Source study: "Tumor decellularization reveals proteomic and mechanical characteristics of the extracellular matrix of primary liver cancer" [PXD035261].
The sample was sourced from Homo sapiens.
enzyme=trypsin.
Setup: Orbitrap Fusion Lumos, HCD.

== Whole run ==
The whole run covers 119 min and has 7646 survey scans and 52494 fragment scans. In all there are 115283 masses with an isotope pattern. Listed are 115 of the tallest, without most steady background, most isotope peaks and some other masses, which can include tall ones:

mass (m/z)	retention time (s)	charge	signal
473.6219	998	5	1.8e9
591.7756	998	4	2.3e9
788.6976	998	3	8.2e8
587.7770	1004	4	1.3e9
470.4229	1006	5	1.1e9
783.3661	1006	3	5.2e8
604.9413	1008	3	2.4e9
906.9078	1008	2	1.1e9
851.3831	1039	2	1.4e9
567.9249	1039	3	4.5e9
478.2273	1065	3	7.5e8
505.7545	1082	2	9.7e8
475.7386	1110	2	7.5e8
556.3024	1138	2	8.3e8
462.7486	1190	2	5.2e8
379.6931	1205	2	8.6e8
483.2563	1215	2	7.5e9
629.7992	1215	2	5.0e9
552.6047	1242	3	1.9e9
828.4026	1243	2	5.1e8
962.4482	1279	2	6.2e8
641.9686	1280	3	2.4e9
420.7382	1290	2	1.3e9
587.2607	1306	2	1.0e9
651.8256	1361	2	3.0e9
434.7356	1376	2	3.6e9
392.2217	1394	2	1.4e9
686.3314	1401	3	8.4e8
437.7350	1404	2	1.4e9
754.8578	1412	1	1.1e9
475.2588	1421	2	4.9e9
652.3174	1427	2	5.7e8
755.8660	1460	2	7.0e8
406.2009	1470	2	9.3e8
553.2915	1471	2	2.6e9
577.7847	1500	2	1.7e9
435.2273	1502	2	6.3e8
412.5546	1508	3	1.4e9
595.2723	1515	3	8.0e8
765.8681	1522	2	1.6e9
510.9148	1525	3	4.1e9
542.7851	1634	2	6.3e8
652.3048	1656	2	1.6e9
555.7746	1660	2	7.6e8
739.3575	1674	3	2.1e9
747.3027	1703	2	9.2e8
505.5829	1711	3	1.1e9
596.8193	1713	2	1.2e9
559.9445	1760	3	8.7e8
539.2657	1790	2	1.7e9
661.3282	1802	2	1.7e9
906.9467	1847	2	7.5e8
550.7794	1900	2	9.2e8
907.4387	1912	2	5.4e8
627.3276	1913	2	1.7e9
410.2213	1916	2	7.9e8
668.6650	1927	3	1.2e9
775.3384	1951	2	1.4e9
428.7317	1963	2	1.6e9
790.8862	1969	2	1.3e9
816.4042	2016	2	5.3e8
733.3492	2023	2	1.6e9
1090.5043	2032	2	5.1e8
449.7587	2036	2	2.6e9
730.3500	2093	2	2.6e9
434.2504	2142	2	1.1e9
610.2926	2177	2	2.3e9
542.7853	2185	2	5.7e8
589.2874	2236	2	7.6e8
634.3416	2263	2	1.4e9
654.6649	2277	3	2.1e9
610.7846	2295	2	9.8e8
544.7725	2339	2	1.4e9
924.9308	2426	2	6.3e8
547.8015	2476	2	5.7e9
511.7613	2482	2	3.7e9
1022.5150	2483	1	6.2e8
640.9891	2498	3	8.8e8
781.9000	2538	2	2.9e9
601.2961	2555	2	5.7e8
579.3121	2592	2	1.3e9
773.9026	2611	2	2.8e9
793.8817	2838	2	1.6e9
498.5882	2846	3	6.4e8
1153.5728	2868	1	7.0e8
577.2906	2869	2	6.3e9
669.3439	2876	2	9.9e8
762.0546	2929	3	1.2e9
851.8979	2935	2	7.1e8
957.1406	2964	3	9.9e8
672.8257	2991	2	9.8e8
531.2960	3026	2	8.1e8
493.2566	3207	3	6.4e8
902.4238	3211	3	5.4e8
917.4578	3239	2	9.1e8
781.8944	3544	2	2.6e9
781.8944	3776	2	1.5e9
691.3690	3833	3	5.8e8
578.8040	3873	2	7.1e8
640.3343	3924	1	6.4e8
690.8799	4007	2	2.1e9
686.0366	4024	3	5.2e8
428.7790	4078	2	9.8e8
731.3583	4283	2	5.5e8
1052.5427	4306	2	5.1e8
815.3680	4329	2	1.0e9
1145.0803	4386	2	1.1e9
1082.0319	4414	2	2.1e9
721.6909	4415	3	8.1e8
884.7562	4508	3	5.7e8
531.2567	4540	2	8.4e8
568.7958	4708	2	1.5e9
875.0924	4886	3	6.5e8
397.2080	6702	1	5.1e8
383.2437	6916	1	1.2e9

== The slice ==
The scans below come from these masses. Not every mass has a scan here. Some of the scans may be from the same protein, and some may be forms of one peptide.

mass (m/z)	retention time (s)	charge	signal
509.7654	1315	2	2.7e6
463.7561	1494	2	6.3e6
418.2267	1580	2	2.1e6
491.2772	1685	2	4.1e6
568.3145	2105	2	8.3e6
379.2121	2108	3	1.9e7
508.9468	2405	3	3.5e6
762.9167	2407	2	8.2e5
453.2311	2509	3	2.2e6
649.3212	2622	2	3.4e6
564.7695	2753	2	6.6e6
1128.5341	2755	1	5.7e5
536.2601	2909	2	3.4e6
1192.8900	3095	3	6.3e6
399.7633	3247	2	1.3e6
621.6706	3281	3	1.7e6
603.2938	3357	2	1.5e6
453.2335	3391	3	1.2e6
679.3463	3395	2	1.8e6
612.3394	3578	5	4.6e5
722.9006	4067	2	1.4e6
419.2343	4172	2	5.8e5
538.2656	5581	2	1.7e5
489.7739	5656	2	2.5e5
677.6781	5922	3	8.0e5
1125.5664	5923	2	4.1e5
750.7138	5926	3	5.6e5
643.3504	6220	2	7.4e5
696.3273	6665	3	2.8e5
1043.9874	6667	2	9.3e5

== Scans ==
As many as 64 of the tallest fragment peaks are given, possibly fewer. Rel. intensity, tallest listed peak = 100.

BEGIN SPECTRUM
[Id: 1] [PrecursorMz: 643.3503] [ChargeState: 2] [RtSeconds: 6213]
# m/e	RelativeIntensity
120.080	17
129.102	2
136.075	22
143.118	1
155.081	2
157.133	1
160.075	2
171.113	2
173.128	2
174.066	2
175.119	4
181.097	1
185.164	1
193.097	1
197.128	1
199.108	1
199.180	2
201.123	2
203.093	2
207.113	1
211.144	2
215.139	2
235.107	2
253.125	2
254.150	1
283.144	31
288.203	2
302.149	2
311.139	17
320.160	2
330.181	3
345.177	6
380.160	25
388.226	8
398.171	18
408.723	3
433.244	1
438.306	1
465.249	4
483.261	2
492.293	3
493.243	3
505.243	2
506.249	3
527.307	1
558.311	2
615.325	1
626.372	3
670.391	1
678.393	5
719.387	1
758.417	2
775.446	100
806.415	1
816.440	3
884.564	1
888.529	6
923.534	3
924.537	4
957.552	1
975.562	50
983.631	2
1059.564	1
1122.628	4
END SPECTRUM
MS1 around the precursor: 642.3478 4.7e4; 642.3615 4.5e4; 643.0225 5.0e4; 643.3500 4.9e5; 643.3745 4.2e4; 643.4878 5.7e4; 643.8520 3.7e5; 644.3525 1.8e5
Sequence: YFSLPSVVFAR, confident
From: UDP-glucuronosyltransferase 1A7 (UGT1A7, Q9HAW7) (or a close relative)
Fragment ions: 120.080 Imm-F, 136.075 Imm-Y, 173.128 internal-SL-28, 175.119 y1, 201.123 internal-SL, 207.113 internal-FS-28, 211.144 internal-LP, 235.107 internal-FS, 283.144 a2, 311.139 b2, 380.160 b3-18, 388.226 y7^2, 398.171 b3, 433.244 internal-SVVF, 492.293 y4, 493.243 b4-18, 678.393 y6, 758.417 y7-17, 775.446 y7, 888.529 y8, 957.552 y9-18, 975.562 y9, 1122.628 y10

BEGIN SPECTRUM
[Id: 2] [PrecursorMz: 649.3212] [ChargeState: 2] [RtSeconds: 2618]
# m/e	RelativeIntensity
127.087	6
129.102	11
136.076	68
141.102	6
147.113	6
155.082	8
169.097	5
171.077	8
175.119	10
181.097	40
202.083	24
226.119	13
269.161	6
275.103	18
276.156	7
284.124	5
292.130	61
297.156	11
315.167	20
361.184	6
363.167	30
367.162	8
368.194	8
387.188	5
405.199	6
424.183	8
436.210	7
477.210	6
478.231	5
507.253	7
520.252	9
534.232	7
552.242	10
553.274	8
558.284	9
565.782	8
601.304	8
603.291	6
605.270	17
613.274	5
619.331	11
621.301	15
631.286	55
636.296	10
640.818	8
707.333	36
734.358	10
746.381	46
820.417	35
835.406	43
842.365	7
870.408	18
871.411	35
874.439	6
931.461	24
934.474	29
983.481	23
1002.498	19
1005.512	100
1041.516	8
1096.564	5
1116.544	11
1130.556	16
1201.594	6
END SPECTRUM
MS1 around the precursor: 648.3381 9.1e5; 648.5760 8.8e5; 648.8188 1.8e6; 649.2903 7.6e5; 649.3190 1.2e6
Sequence: SNLYIAESTSGR, probable
From: Large ribosomal subunit protein uL22m (MRPL22, Q9NWU5)
Fragment ions: 136.076 Imm-Y, 175.119 y1, 202.083 b2, 297.156 b3-18, 315.167 b3, 478.231 b4, 507.253 y5, 636.296 y6, 707.333 y7, 820.417 y8, 983.481 y9, 1096.564 y10

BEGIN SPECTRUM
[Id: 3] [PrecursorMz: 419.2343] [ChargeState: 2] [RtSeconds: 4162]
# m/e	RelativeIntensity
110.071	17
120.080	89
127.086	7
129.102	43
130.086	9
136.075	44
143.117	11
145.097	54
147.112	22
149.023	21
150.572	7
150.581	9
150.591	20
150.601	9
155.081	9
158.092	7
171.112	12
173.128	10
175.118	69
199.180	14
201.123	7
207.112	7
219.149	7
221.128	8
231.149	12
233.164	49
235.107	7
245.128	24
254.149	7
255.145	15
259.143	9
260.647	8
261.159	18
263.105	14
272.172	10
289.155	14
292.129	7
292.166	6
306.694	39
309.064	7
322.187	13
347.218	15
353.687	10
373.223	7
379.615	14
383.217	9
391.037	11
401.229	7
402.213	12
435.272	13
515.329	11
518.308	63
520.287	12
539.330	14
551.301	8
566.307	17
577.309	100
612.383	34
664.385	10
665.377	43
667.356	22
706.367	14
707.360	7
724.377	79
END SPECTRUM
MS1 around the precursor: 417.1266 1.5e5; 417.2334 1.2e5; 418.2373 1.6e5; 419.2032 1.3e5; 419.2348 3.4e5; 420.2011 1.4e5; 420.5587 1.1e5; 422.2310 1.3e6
Sequence: TAFVFPR, likely; or LGTFPFR, unlikely
More than one sequence is compatible with the scan.
From: Olfactomedin-like protein 3 (OLFML3, Q9NRN5), if the peptide is right
Fragment ions, assuming the first: 120.080 Imm-F, 145.097 a2, 155.081 b2-18, 158.092 y1-17, 175.118 y1, 255.145 y2-17, 272.172 y2, 292.166 a3, 401.229 y3-18, 402.213 y3-17, 518.308 y4, 665.377 y5

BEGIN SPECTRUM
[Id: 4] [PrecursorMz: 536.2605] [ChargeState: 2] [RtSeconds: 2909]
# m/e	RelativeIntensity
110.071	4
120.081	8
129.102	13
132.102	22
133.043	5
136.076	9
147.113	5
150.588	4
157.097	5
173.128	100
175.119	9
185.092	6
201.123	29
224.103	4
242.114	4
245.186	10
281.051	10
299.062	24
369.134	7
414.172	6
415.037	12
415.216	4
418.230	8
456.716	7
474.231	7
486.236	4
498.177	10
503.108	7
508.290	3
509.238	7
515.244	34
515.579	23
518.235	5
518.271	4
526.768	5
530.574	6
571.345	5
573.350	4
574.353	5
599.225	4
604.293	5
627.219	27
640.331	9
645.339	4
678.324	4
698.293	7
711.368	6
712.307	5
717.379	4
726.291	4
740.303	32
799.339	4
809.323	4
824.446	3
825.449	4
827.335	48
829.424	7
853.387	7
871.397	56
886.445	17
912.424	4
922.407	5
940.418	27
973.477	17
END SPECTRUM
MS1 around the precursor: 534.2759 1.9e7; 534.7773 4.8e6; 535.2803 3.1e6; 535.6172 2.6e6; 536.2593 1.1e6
Sequence: TVC[Carbamidomethyl]AHEELL, confident
From: Microfibrillar-associated protein 2 (MFAP2, P55001)
Fragment ions: 110.071 Imm-H, 132.102 y1, 133.043 Imm-C(cam), 173.128 a2, 201.123 b2, 245.186 y2, 369.134 internal-C[Carbamidomethyl]AH, 414.172 b7^2, 498.177 internal-C[Carbamidomethyl]AHE, 509.238 internal-HEEL, 640.331 y5, 698.293 b6, 711.368 y6, 799.339 a7, 809.323 b7-18, 827.335 b7, 853.387 y7-18, 871.397 y7, 912.424 a8, 922.407 b8-18, 940.418 b8

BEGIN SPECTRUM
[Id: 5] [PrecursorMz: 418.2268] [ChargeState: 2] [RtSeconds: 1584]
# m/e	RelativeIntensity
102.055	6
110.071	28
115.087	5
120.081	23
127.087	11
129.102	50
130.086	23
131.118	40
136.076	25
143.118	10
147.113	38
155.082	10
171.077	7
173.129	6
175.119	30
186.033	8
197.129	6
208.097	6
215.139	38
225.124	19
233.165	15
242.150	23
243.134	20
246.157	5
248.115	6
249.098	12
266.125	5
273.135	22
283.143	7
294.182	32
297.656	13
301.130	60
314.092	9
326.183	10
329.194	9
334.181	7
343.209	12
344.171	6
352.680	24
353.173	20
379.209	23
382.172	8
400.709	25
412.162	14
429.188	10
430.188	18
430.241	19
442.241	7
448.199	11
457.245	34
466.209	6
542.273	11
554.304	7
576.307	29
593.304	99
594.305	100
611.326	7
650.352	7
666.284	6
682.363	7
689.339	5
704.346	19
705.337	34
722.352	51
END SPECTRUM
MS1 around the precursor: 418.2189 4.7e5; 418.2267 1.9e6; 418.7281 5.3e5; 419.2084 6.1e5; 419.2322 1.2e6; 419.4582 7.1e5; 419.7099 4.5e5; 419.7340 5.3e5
Sequence: AGLHYFK, probable
From: Protein FAM135A (FAM135A, Q9P2D6)
Fragment ions: 110.071 Imm-H, 120.081 Imm-F, 129.102 y1-18, 130.086 y1-17, 136.076 Imm-Y, 147.113 y1, 242.150 b3, 294.182 y2, 297.656 y4^2, 379.209 b4, 448.199 internal-HYF, 457.245 y3, 542.273 b5, 594.305 y4, 689.339 b6

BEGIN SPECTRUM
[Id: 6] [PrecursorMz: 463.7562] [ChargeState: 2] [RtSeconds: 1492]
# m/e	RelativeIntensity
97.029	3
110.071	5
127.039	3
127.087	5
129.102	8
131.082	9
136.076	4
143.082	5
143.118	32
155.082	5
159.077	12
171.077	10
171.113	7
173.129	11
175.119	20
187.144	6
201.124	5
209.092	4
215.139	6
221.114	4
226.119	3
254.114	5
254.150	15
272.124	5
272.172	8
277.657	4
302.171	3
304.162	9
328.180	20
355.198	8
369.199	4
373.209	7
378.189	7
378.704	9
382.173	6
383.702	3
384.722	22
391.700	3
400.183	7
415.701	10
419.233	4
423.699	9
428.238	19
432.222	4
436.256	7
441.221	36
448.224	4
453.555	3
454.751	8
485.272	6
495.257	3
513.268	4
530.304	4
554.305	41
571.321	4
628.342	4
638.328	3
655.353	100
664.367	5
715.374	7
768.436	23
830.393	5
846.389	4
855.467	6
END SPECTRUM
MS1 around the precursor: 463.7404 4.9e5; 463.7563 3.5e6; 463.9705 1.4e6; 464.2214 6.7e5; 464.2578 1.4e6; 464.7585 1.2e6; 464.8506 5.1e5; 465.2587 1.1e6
Sequence: ASITLHER, confident
From: Interleukin-17 receptor E-like protein (IL17REL, Q6ZVW7)
Fragment ions: 110.071 Imm-H, 131.082 a2, 159.077 b2, 173.129 internal-SI-28, 175.119 y1, 187.144 internal-IT-28, 201.124 internal-SI, 215.139 internal-IT, 254.150 b3-18, 277.657 y4^2, 302.171 internal-SIT, 304.162 y2, 328.180 y5^2, 355.198 b4-18, 373.209 b4, 384.722 y6^2, 419.233 y7-18^2, 428.238 y7^2, 441.221 y3, 454.751 precursor-18^2, 554.305 y4, 638.328 y5-17, 655.353 y5, 768.436 y6, 855.467 y7

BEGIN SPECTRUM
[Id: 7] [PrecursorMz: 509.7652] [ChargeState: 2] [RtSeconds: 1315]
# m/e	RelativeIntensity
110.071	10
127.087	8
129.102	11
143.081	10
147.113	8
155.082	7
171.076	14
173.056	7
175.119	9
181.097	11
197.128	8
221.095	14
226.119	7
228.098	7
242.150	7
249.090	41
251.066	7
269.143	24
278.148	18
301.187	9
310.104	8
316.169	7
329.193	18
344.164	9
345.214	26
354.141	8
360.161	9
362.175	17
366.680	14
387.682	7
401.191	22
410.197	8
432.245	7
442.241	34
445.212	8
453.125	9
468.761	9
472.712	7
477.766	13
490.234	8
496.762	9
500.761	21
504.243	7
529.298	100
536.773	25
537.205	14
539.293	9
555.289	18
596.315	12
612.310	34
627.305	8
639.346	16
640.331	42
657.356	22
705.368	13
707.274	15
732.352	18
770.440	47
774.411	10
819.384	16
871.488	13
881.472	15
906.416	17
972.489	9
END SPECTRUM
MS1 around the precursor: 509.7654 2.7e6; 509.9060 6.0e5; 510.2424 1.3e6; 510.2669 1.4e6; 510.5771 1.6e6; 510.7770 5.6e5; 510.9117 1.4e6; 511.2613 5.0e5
Sequence: M[Oxidation]TIQPSPTK, confident
From: Interleukin-17 receptor E-like protein (IL17REL, Q6ZVW7)
Fragment ions: 129.102 y1-18, 147.113 y1, 221.095 a2, 249.090 b2, 344.164 b3-18, 345.214 y3, 362.175 b3, 432.245 y4, 477.766 precursor-64^2, 490.234 b4, 500.761 precursor-18^2, 529.298 y5, 639.346 y6-18, 640.331 y6-17, 657.356 y6, 770.440 y7, 871.488 y8

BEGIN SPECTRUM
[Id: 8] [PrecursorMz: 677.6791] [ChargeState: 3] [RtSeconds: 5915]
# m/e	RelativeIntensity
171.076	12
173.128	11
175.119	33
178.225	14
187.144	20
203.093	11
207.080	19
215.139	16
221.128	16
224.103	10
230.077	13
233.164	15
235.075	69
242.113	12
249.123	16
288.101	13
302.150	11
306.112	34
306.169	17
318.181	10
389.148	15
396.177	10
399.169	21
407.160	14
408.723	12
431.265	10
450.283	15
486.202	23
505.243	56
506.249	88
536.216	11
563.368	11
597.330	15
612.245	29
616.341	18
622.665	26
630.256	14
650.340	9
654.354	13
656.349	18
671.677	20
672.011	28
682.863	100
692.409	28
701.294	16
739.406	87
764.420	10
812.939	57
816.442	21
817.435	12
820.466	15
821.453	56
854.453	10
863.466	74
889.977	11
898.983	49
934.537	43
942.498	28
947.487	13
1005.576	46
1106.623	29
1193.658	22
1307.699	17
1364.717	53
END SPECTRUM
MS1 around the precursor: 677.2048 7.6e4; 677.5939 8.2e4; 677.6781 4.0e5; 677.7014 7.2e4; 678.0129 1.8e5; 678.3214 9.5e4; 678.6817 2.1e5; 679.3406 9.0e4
Sequence: M[Oxidation]SATFIGNSTAIQ[Deamidated]ELFKR, confident
From: Tubulin beta-4B chain (TUBB4B, P68371) (or a close relative)
Fragment ions: 171.076 b2-64, 175.119 y1, 207.080 a2, 221.128 internal-TF-28, 235.075 b2, 242.113 b3-64, 249.123 internal-TF, 288.101 b3-18, 306.112 b3, 318.181 internal-FIG, 389.148 b4-18, 407.160 b4, 450.283 y3, 536.216 b5-18, 563.368 y4, 597.330 y10^2, 654.354 y11^2, 656.349 precursor-64^3, 671.677 precursor-18^3, 672.011 precursor-17^3, 682.863 y12^2, 692.409 y5, 739.406 y13^2, 812.939 y14^2, 821.453 y6, 854.453 y15-18^2, 863.466 y15^2, 889.977 y16-18^2, 898.983 y16^2, 934.537 y7, 942.498 y17^2, 1005.576 y8, 1106.623 y9, 1193.658 y10, 1307.699 y11, 1364.717 y12

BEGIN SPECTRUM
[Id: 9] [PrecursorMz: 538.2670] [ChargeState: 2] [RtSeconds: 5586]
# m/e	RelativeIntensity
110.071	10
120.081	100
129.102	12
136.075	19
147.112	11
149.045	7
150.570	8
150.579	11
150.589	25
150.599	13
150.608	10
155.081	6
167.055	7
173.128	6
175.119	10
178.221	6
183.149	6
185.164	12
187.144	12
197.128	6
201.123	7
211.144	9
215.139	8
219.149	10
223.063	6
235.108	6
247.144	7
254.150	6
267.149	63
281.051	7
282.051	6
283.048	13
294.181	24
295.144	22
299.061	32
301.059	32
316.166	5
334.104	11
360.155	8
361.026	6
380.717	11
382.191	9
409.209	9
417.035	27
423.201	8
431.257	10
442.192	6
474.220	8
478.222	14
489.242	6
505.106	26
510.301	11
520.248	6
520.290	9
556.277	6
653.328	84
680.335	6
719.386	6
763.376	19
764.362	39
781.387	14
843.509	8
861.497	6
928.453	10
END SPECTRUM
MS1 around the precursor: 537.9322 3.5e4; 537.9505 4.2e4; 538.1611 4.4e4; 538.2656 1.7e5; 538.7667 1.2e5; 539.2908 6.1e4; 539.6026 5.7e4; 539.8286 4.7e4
Sequence: FFQPFDFK, confident
From: Inter-alpha-trypsin inhibitor heavy chain H3 (ITIH3, Q06033)
Fragment ions: 120.081 Imm-F, 129.102 y1-18, 147.112 y1, 267.149 a2, 294.181 y2, 295.144 b2, 360.155 internal-PFD, 382.191 y6-18^2, 409.209 y3, 423.201 b3, 520.248 b4, 556.277 y4, 653.328 y5, 763.376 y6-18, 764.362 y6-17, 781.387 y6, 928.453 y7

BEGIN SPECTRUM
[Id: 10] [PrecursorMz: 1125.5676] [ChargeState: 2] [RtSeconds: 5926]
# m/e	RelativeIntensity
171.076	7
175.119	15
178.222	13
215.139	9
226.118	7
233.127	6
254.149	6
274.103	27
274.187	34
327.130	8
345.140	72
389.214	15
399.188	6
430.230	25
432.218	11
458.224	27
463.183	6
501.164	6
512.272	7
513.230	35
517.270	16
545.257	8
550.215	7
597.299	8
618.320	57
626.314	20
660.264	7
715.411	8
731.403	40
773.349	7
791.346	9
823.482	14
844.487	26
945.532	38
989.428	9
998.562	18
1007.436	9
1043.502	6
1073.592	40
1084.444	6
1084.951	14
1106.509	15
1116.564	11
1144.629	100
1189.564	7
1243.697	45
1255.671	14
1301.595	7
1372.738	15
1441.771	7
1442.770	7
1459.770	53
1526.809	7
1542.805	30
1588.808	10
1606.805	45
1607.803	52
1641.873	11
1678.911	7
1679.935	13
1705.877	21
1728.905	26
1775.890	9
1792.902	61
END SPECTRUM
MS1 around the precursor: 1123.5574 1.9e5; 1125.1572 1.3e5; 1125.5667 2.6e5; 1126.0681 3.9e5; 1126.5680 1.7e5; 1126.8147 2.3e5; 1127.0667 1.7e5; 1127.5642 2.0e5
Sequence: TGDAISVM[Oxidation]SEVAQTLLTQDVR, confident
From: 1-acyl-sn-glycerol-3-phosphate acyltransferase alpha (AGPAT1, Q99943)
Fragment ions: 175.119 y1, 215.139 internal-TL, 274.103 b3, 274.187 y2, 327.130 b4-18, 345.140 b4, 389.214 y3, 430.230 a5, 458.224 b5, 463.183 internal-VM[Oxidation]SE, 517.270 y4, 545.257 b6, 618.320 y5, 626.314 b7-18, 731.403 y6, 773.349 b8-18, 844.487 y7, 945.532 y8, 989.428 b10-18, 1007.436 b10, 1073.592 y9, 1106.509 b11, 1116.564 precursor-18^2, 1144.629 y10, 1243.697 y11, 1372.738 y12, 1441.771 y13-18, 1442.770 y13-18 isotope, 1459.770 y13, 1542.805 y14-64, 1588.808 y14-18, 1606.805 y14, 1607.803 y14 isotope, 1641.873 y15-64, 1705.877 y15, 1728.905 y16-64, 1775.890 y16-17, 1792.902 y16

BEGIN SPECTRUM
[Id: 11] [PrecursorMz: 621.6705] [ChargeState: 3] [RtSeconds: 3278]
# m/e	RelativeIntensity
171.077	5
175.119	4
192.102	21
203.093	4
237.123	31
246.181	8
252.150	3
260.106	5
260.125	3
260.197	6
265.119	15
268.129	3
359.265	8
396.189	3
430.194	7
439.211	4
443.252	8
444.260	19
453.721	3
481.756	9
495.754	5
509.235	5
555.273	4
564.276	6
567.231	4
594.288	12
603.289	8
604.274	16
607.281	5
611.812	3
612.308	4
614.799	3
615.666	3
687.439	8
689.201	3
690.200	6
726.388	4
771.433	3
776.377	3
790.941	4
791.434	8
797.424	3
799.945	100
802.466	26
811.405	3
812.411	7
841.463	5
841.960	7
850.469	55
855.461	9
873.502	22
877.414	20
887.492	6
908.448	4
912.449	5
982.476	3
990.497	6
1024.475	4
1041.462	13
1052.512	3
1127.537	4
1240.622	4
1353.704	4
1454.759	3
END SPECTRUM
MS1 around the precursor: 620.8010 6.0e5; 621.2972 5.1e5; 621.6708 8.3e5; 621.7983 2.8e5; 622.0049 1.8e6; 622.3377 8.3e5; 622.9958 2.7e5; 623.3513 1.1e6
Sequence: YTGTRPSNLAN[Deamidated]NTILVK, probable
From: UDP-glucuronosyltransferase 1A7 (UGT1A7, Q9HAW7) (or a close relative)
Fragment ions: 237.123 a2, 246.181 y2, 260.125 internal-TGT, 265.119 b2, 359.265 y3, 439.211 b8^2, 495.754 b9^2, 615.666 precursor-18^3, 687.439 y6, 771.433 y14^2, 790.941 y15-18^2, 791.434 y15-17^2, 799.945 y15^2, 802.466 y7, 841.463 y16-18^2, 841.960 y16-17^2, 850.469 y16^2, 873.502 y8, 877.414 b8, 990.497 b9

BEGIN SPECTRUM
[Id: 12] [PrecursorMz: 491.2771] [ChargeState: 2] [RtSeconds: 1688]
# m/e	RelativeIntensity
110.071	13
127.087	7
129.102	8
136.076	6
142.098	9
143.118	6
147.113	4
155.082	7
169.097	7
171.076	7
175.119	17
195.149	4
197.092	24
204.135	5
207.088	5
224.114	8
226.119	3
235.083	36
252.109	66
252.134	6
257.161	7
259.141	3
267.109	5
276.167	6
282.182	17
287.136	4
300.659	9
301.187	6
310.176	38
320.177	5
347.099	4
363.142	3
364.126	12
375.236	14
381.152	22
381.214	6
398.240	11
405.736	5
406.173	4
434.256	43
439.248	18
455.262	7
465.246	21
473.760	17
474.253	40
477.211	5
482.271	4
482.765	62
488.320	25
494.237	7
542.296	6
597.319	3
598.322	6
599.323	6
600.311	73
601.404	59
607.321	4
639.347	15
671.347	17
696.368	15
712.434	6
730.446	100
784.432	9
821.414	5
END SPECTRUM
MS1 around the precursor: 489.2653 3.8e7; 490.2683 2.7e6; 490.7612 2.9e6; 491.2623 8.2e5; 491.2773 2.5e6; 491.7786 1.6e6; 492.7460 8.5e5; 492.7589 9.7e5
Sequence: NHQ[Deamidated]LIVTR, confident
From: Inter-alpha-trypsin inhibitor heavy chain H3 (ITIH3, Q06033)
Fragment ions: 110.071 Imm-H, 175.119 y1, 224.114 a2, 235.083 b2-17, 252.109 b2, 259.141 y2-17, 267.109 internal-HQ[Deamidated], 276.167 y2, 363.142 b3-18, 364.126 b3-17, 375.236 y3, 381.152 b3, 434.256 y7^2, 477.211 b4-17, 482.271 precursor-18^2, 482.765 precursor-17^2, 488.320 y4, 494.237 b4, 601.404 y5, 607.321 b5, 712.434 y6-18, 730.446 y6

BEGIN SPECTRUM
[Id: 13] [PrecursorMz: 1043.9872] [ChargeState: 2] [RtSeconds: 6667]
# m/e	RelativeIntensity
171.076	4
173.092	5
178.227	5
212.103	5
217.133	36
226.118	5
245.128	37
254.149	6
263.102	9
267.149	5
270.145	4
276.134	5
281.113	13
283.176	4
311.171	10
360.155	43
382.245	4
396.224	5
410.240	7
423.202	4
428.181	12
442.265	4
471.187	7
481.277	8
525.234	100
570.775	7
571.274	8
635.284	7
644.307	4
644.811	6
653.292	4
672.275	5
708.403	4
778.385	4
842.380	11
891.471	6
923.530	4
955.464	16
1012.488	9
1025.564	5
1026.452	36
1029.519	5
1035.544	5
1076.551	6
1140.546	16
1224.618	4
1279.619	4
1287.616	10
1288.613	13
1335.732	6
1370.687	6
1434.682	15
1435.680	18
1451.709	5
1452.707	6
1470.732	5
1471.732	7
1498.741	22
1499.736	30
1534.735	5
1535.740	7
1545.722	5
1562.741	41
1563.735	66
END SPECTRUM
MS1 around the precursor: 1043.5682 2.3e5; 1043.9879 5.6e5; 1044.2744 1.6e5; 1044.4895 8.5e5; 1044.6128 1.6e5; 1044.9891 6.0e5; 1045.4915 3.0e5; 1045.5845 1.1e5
Sequence: M[Oxidation]SAQTHGLLGQFFQPFDF, probable
From: Inter-alpha-trypsin inhibitor heavy chain H3 (ITIH3, Q06033)
Fragment ions: 171.076 b2-64, 263.102 y2-18, 281.113 y2, 360.155 internal-PFD, 423.202 internal-QFF, 428.181 y3, 525.234 y4, 570.775 b11^2, 571.274 b11^2 isotope, 635.284 y5-18, 644.307 b12^2, 644.811 b12^2 isotope, 653.292 y5, 672.275 b6, 778.385 b8-64, 842.380 b8, 891.471 b9-64, 955.464 b9, 1012.488 b10, 1076.551 b11-64, 1140.546 b11, 1287.616 b12, 1288.613 b12 isotope, 1370.687 b13-64, 1434.682 b13, 1435.680 b13 isotope, 1498.741 b14-64, 1499.736 b14-64 isotope, 1534.735 y13-18, 1535.740 y13-17, 1545.722 b14-17, 1562.741 b14, 1563.735 b14 isotope

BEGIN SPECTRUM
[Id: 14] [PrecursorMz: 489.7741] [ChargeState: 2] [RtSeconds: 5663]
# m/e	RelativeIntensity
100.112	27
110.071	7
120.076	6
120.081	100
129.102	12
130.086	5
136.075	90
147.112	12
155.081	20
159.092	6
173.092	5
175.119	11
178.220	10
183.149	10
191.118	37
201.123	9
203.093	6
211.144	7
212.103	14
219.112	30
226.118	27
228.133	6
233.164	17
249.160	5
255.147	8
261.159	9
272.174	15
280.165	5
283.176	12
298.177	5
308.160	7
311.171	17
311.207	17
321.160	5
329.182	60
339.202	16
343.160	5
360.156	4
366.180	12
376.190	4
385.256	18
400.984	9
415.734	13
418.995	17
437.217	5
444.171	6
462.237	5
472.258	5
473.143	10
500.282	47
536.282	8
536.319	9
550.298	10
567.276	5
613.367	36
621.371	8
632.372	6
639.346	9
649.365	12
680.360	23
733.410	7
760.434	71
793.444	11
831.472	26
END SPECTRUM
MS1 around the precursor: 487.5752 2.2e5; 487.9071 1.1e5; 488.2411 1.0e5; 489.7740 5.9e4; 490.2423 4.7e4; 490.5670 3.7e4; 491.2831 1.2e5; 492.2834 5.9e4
Sequence: FAFLDLPR, confident
From: Interleukin-17 receptor E-like protein (IL17REL, Q6ZVW7)
Fragment ions: 120.081 Imm-F, 175.119 y1, 191.118 a2, 219.112 b2, 255.147 y2-17, 272.174 y2, 366.180 b3, 376.190 internal-FLD, 385.256 y3, 500.282 y4, 613.367 y5, 760.434 y6, 831.472 y7

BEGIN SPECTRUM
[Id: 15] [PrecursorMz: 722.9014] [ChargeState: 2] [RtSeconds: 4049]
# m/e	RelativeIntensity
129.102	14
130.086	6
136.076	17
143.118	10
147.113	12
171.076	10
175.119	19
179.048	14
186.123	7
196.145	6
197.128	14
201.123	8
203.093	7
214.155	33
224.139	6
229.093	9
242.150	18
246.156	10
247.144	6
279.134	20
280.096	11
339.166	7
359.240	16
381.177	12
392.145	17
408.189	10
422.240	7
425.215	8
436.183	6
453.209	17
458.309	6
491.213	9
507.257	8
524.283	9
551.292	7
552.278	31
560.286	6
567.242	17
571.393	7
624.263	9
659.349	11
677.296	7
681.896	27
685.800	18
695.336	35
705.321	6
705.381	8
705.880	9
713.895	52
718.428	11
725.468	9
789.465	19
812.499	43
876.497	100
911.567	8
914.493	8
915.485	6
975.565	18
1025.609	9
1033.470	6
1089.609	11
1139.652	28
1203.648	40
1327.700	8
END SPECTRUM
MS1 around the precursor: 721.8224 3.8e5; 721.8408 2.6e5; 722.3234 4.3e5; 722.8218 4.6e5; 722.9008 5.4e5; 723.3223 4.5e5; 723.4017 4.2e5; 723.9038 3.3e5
Sequence: QINNVSAM[Oxidation]LVLAR, confident
From: EGF-containing fibulin-like extracellular matrix protein 2 (EFEMP2, O95967)
Fragment ions: 175.119 y1, 214.155 a2, 224.139 b2-18, 229.093 internal-NN, 242.150 b2, 246.156 y2, 339.166 b3-17, 359.240 y3, 453.209 b4-17, 458.309 y4, 551.292 b5-18, 552.278 b5-17, 571.393 y5, 713.895 precursor-18^2, 718.428 y6, 725.468 y7-64, 789.465 y7, 812.499 y8-64, 876.497 y8, 911.567 y9-64, 975.565 y9, 1025.609 y10-64, 1089.609 y10, 1139.652 y11-64, 1203.648 y11

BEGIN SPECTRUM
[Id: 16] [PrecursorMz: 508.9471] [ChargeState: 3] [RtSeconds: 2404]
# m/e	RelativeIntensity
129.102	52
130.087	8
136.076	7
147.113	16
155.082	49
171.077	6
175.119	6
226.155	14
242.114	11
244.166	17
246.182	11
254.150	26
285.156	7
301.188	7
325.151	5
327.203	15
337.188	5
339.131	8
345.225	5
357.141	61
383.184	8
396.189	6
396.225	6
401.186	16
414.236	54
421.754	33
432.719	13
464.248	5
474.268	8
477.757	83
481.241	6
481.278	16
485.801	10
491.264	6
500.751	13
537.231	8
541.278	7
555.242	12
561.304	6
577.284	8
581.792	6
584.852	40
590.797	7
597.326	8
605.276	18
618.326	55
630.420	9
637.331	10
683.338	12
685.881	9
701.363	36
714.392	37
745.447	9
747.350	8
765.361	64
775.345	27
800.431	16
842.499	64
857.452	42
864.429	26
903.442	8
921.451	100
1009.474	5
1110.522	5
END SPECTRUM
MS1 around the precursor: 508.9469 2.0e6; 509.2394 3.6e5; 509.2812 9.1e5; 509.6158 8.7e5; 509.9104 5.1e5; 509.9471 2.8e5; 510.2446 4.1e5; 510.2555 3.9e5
Sequence: PGSDPTKPDATLVVK, confident
From: Inter-alpha-trypsin inhibitor heavy chain H3 (ITIH3, Q06033)
Fragment ions: 129.102 y1-18, 130.087 y1-17, 147.113 y1, 155.082 b2, 242.114 b3, 246.182 y2, 327.203 internal-PTK, 339.131 b4-18, 357.141 b4, 421.754 y8^2, 485.801 y9^2, 537.231 b6-18, 555.242 b6, 581.792 b12-18^2, 584.852 y11^2, 590.797 b12^2, 597.326 internal-PDATLV, 630.420 y6, 683.338 b7, 685.881 y13^2, 714.392 y14^2, 745.447 y7, 842.499 y8

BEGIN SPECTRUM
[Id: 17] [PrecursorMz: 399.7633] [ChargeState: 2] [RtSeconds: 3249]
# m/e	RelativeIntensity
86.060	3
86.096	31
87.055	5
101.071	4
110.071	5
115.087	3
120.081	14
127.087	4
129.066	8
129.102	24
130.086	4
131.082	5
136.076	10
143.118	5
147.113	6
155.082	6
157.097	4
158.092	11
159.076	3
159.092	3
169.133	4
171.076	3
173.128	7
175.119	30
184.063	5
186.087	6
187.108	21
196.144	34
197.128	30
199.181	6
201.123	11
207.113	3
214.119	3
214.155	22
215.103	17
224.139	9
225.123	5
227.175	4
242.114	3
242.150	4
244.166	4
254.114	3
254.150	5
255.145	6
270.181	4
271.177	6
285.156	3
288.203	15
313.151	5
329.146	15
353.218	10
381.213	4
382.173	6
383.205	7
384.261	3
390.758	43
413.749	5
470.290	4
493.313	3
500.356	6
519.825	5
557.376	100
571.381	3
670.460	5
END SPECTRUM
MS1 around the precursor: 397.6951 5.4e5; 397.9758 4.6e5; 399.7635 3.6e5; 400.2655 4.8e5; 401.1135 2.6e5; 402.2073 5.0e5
Sequence: QIGVILR, confident
From: Small ribosomal subunit protein uS15 (RPS13, P62277)
Fragment ions: 86.096 Imm-L/I, 101.071 a1, 129.102 internal-GV-28, 157.097 internal-GV, 158.092 y1-17, 175.119 y1, 199.181 internal-IL-28, 214.155 a2, 224.139 b2-18, 225.123 b2-17, 227.175 internal-IL, 242.150 b2, 270.181 internal-IGV, 271.177 a3, 288.203 y2, 381.213 b4-17, 384.261 y3-17, 390.758 precursor-18^2, 493.313 b5-18, 500.356 y4, 557.376 y5, 670.460 y6

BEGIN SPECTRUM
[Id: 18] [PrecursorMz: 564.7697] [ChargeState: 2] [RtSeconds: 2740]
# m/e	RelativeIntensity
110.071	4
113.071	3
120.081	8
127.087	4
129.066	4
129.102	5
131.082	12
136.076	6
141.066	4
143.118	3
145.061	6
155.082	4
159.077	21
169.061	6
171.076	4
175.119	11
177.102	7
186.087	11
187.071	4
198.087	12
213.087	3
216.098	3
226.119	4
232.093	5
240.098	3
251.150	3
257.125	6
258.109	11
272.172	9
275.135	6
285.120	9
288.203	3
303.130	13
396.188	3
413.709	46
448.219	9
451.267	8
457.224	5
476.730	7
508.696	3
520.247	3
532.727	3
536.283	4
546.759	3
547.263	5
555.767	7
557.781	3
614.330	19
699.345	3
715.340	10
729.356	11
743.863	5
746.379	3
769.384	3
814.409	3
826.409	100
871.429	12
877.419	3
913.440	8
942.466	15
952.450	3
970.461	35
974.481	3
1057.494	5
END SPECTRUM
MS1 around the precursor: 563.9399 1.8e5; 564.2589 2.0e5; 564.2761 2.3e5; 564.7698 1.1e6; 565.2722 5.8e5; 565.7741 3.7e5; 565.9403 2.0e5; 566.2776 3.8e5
Sequence: ASGSPDYYLR, confident
From: Interleukin-17 receptor E-like protein (IL17REL, Q6ZVW7)
Fragment ions: 131.082 a2, 136.076 Imm-Y, 141.066 b2-18, 145.061 internal-SG, 159.077 b2, 175.119 y1, 198.087 b3-18, 213.087 internal-PD, 216.098 b3, 232.093 internal-SGS, 275.135 a4, 285.120 b4-18, 288.203 y2, 303.130 b4, 413.709 y6^2, 448.219 y7-18^2, 451.267 y3, 457.224 y7^2, 476.730 y8-18^2, 520.247 y9-18^2, 555.767 precursor-18^2, 614.330 y4, 729.356 y5, 826.409 y6, 913.440 y7, 952.450 y8-18, 970.461 y8, 1057.494 y9

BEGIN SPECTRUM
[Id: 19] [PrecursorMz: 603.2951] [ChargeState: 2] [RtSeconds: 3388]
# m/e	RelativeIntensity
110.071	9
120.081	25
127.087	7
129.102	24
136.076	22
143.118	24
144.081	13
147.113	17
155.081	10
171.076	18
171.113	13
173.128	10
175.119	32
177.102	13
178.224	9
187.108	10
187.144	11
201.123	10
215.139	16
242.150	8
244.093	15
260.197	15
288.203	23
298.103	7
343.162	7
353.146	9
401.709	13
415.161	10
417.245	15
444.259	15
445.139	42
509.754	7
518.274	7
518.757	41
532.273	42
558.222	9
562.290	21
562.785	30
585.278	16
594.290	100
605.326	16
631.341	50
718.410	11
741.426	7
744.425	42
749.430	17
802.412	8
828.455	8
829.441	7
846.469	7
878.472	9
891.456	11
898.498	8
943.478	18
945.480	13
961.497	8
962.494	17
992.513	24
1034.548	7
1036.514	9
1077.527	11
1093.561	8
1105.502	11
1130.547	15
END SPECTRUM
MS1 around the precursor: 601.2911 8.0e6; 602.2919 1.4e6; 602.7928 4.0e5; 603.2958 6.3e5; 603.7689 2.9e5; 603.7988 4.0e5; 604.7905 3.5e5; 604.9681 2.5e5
Sequence: QDAM[Oxidation]LVDELR, confident
From: Eosinophil peroxidase (EPX, P11678)
Fragment ions: 175.119 y1, 244.093 b2, 288.203 y2, 298.103 b3-17, 417.245 y3, 445.139 b4-17, 532.273 y4, 558.222 b5-17, 594.290 precursor-18^2, 631.341 y5, 744.425 y6, 891.456 y7, 898.498 y8-64, 945.480 y8-17, 962.494 y8, 1077.527 y9

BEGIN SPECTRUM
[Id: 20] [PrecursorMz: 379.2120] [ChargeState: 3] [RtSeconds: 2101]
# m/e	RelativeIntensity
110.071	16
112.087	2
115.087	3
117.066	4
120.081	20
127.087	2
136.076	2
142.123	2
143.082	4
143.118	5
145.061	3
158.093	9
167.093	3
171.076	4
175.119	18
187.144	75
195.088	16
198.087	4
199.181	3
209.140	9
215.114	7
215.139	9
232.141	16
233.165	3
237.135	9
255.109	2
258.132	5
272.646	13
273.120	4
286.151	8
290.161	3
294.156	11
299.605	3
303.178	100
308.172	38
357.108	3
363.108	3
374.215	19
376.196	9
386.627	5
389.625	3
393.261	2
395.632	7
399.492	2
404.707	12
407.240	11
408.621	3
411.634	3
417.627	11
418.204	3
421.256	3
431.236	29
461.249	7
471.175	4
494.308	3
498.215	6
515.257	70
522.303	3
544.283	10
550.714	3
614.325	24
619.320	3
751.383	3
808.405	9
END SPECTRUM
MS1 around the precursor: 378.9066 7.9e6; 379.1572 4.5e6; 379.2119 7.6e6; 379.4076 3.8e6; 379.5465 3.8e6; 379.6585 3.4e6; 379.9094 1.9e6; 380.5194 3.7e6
Sequence: TLIGHVPDQR, confident
From: Phosphoenolpyruvate carboxykinase [GTP], mitochondrial (PCK2, Q16822)
Fragment ions: 110.071 Imm-H, 112.087 Imm-R-17, 158.093 y1-17, 167.093 internal-GH-28, 175.119 y1, 187.144 a2, 195.088 internal-GH, 209.140 internal-HV-28, 215.139 b2, 237.135 internal-HV, 258.132 y4^2, 286.151 y2-17, 294.156 internal-GHV, 303.178 y2, 308.172 internal-IGH, 376.196 y6^2, 404.707 y7^2, 407.240 internal-IGHV, 418.204 y3, 421.256 internal-LIGH, 461.249 y8^2, 494.308 a5, 515.257 y4, 522.303 b5, 614.325 y5, 751.383 y6, 808.405 y7

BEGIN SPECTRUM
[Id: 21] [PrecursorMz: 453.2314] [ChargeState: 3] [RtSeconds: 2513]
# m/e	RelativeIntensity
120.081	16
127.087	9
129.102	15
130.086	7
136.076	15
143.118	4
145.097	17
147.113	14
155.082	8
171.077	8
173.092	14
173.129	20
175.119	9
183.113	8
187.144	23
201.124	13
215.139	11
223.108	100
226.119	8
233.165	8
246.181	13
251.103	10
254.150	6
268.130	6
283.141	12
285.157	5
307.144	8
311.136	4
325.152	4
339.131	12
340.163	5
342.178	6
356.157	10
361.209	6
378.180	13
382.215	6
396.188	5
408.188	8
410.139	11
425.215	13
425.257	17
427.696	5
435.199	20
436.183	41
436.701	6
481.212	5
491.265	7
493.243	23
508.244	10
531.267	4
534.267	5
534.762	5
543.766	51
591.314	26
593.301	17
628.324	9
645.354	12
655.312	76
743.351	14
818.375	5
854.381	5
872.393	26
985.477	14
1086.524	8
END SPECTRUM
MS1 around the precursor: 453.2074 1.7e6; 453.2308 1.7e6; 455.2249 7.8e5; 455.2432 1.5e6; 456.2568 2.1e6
Sequence: ATVTLEDHLAC[Carbamidomethyl]K, confident
From: Platelet-derived growth factor subunit B (PDGFB, P01127)
Fragment ions: 129.102 y1-18, 130.086 y1-17, 145.097 a2, 147.113 y1, 155.082 b2-18, 173.092 b2, 254.150 b3-18, 307.144 y2, 378.180 y3, 427.696 y7-18^2, 436.701 y7^2, 491.265 y4, 493.243 y8^2, 534.762 y9-18^2, 543.766 y9^2, 593.301 y10^2, 628.324 y5, 743.351 y6, 854.381 y7-18, 872.393 y7, 985.477 y8, 1086.524 y9

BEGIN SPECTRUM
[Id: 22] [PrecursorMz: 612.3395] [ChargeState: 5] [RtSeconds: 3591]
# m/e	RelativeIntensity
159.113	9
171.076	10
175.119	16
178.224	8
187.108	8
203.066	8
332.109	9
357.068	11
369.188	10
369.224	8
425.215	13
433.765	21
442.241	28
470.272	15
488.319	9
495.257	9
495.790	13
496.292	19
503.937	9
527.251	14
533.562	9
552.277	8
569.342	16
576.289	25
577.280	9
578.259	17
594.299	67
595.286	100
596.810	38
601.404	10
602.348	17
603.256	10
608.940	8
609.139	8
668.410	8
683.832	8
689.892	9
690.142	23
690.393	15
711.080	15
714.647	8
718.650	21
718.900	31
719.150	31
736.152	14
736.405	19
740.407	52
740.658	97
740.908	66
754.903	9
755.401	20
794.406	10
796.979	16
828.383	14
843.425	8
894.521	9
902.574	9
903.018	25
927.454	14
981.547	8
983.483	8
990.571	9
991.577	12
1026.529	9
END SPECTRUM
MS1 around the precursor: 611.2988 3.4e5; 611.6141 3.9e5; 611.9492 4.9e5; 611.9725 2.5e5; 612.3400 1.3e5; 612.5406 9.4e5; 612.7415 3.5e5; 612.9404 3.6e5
Compared with scan 12, the neutral mass is about 2076.12 Da heavier. Recurring here: that scan's y1, y4 and y5.
Sequence: VSDIRPGSDPTKPDATLVVKN[Deamidated]HQLIVTR, likely; or VSDIRPGSDPTKPDATLVVKNHQ[Deamidated]LIVTR, unlikely
The doubt is over which residue is modified.
From: Inter-alpha-trypsin inhibitor heavy chain H3 (ITIH3, Q06033)
Fragment ions, assuming the first: 159.113 a2, 175.119 y1, 187.108 b2, 433.765 y7^2, 488.319 y4, 601.404 y5, 602.348 y16^3, 608.940 precursor-17^5, 609.139 precursor-17^5 isotope, 711.080 y19^3, 796.979 y14^2, 903.018 y16^2, 927.454 b9, 981.547 y8

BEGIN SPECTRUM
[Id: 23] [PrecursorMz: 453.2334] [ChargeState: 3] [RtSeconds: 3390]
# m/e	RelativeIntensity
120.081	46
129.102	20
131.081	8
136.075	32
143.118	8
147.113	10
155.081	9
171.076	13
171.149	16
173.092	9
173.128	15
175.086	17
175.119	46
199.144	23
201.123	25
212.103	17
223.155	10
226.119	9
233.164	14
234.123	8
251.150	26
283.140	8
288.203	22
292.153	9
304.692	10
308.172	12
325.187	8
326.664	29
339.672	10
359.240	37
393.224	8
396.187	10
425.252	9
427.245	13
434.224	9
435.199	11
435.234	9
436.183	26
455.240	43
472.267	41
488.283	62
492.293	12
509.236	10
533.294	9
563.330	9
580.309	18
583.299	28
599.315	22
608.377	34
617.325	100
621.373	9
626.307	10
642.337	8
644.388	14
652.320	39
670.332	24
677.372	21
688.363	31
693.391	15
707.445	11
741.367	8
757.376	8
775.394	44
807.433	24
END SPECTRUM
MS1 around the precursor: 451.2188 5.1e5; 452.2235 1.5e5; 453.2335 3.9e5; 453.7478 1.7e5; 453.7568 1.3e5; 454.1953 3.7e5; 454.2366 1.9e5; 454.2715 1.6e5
Sequence: HLGFQSAEEALR, confident
From: Ketohexokinase (KHK, P50053)
Fragment ions: 120.081 Imm-F, 175.119 y1, 223.155 a2, 251.150 b2, 288.203 y2, 292.153 b5^2, 308.172 b3, 326.664 b6-18^2, 359.240 y3, 427.245 a4, 455.240 b4, 488.283 y4, 583.299 b5, 599.315 y5-18, 617.325 y5, 642.337 a6, 652.320 b6-18, 670.332 b6, 688.363 y6, 741.367 b7, 775.394 y7

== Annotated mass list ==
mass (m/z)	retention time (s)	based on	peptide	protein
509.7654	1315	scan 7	M[Oxidation]TIQPSPTK	IL17REL
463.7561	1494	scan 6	ASITLHER	IL17REL
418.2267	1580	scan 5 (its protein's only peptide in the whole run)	AGLHYFK	FAM135A (rests on one peptide)
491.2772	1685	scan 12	NHQ[Deamidated]LIVTR	ITIH3
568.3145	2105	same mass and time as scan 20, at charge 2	TLIGHVPDQR	PCK2
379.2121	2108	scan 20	TLIGHVPDQR	PCK2
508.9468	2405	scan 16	PGSDPTKPDATLVVK	ITIH3
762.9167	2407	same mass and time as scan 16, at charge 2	PGSDPTKPDATLVVK	ITIH3
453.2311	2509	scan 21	ATVTLEDHLAC[Carbamidomethyl]K	PDGFB
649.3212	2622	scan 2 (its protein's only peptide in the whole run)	SNLYIAESTSGR	MRPL22 (rests on one peptide)
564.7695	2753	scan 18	ASGSPDYYLR	IL17REL
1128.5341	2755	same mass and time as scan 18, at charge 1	ASGSPDYYLR	IL17REL
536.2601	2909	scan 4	TVC[Carbamidomethyl]AHEELL	MFAP2
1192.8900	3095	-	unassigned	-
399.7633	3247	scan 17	QIGVILR	RPS13
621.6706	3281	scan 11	YTGTRPSNLAN[Deamidated]NTILVK	UGT1A7 (or a close relative)
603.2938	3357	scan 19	QDAM[Oxidation]LVDELR	EPX
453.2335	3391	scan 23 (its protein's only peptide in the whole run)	HLGFQSAEEALR	KHK (rests on one peptide)
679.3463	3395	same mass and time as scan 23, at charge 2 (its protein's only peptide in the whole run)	HLGFQSAEEALR	KHK (rests on one peptide)
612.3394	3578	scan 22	VSDIRPGSDPTKPDATLVVKN[Deamidated]HQLIVTR (site uncertain)	ITIH3
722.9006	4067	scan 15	QINNVSAM[Oxidation]LVLAR	EFEMP2
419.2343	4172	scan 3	TAFVFPR (uncertain)	OLFML3, if the peptide is right
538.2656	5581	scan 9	FFQPFDFK	ITIH3
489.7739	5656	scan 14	FAFLDLPR	IL17REL
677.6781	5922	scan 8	M[Oxidation]SATFIGNSTAIQ[Deamidated]ELFKR	TUBB4B (or a close relative)
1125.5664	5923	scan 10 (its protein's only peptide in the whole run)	TGDAISVM[Oxidation]SEVAQTLLTQDVR	AGPAT1 (rests on one peptide)
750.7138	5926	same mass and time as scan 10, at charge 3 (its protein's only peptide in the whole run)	TGDAISVM[Oxidation]SEVAQTLLTQDVR	AGPAT1 (rests on one peptide)
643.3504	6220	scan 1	YFSLPSVVFAR	UGT1A7 (or a close relative)
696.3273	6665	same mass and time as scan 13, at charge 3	M[Oxidation]SAQTHGLLGQFFQPFDF	ITIH3
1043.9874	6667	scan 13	M[Oxidation]SAQTHGLLGQFFQPFDF	ITIH3

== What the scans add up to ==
- Scans 1 and 11: 2 peptides of UDP-glucuronosyltransferase 1A7 (UGT1A7, Q9HAW7). These scans cover residues 160-170 and 334-350 of its 530 residues. Each could also come from a close relative.
- Scans 6, 7, 14 and 18: 4 peptides of Interleukin-17 receptor E-like protein (IL17REL, Q6ZVW7). These scans cover residues 88-95, 205-214, 368-376 and 428-435 of its 507 residues.
- Scans 9, 12, 13, 16 and 22: 5 peptides of Inter-alpha-trypsin inhibitor heavy chain H3 (ITIH3, Q06033). These scans cover residues 802-848 of its 890 residues.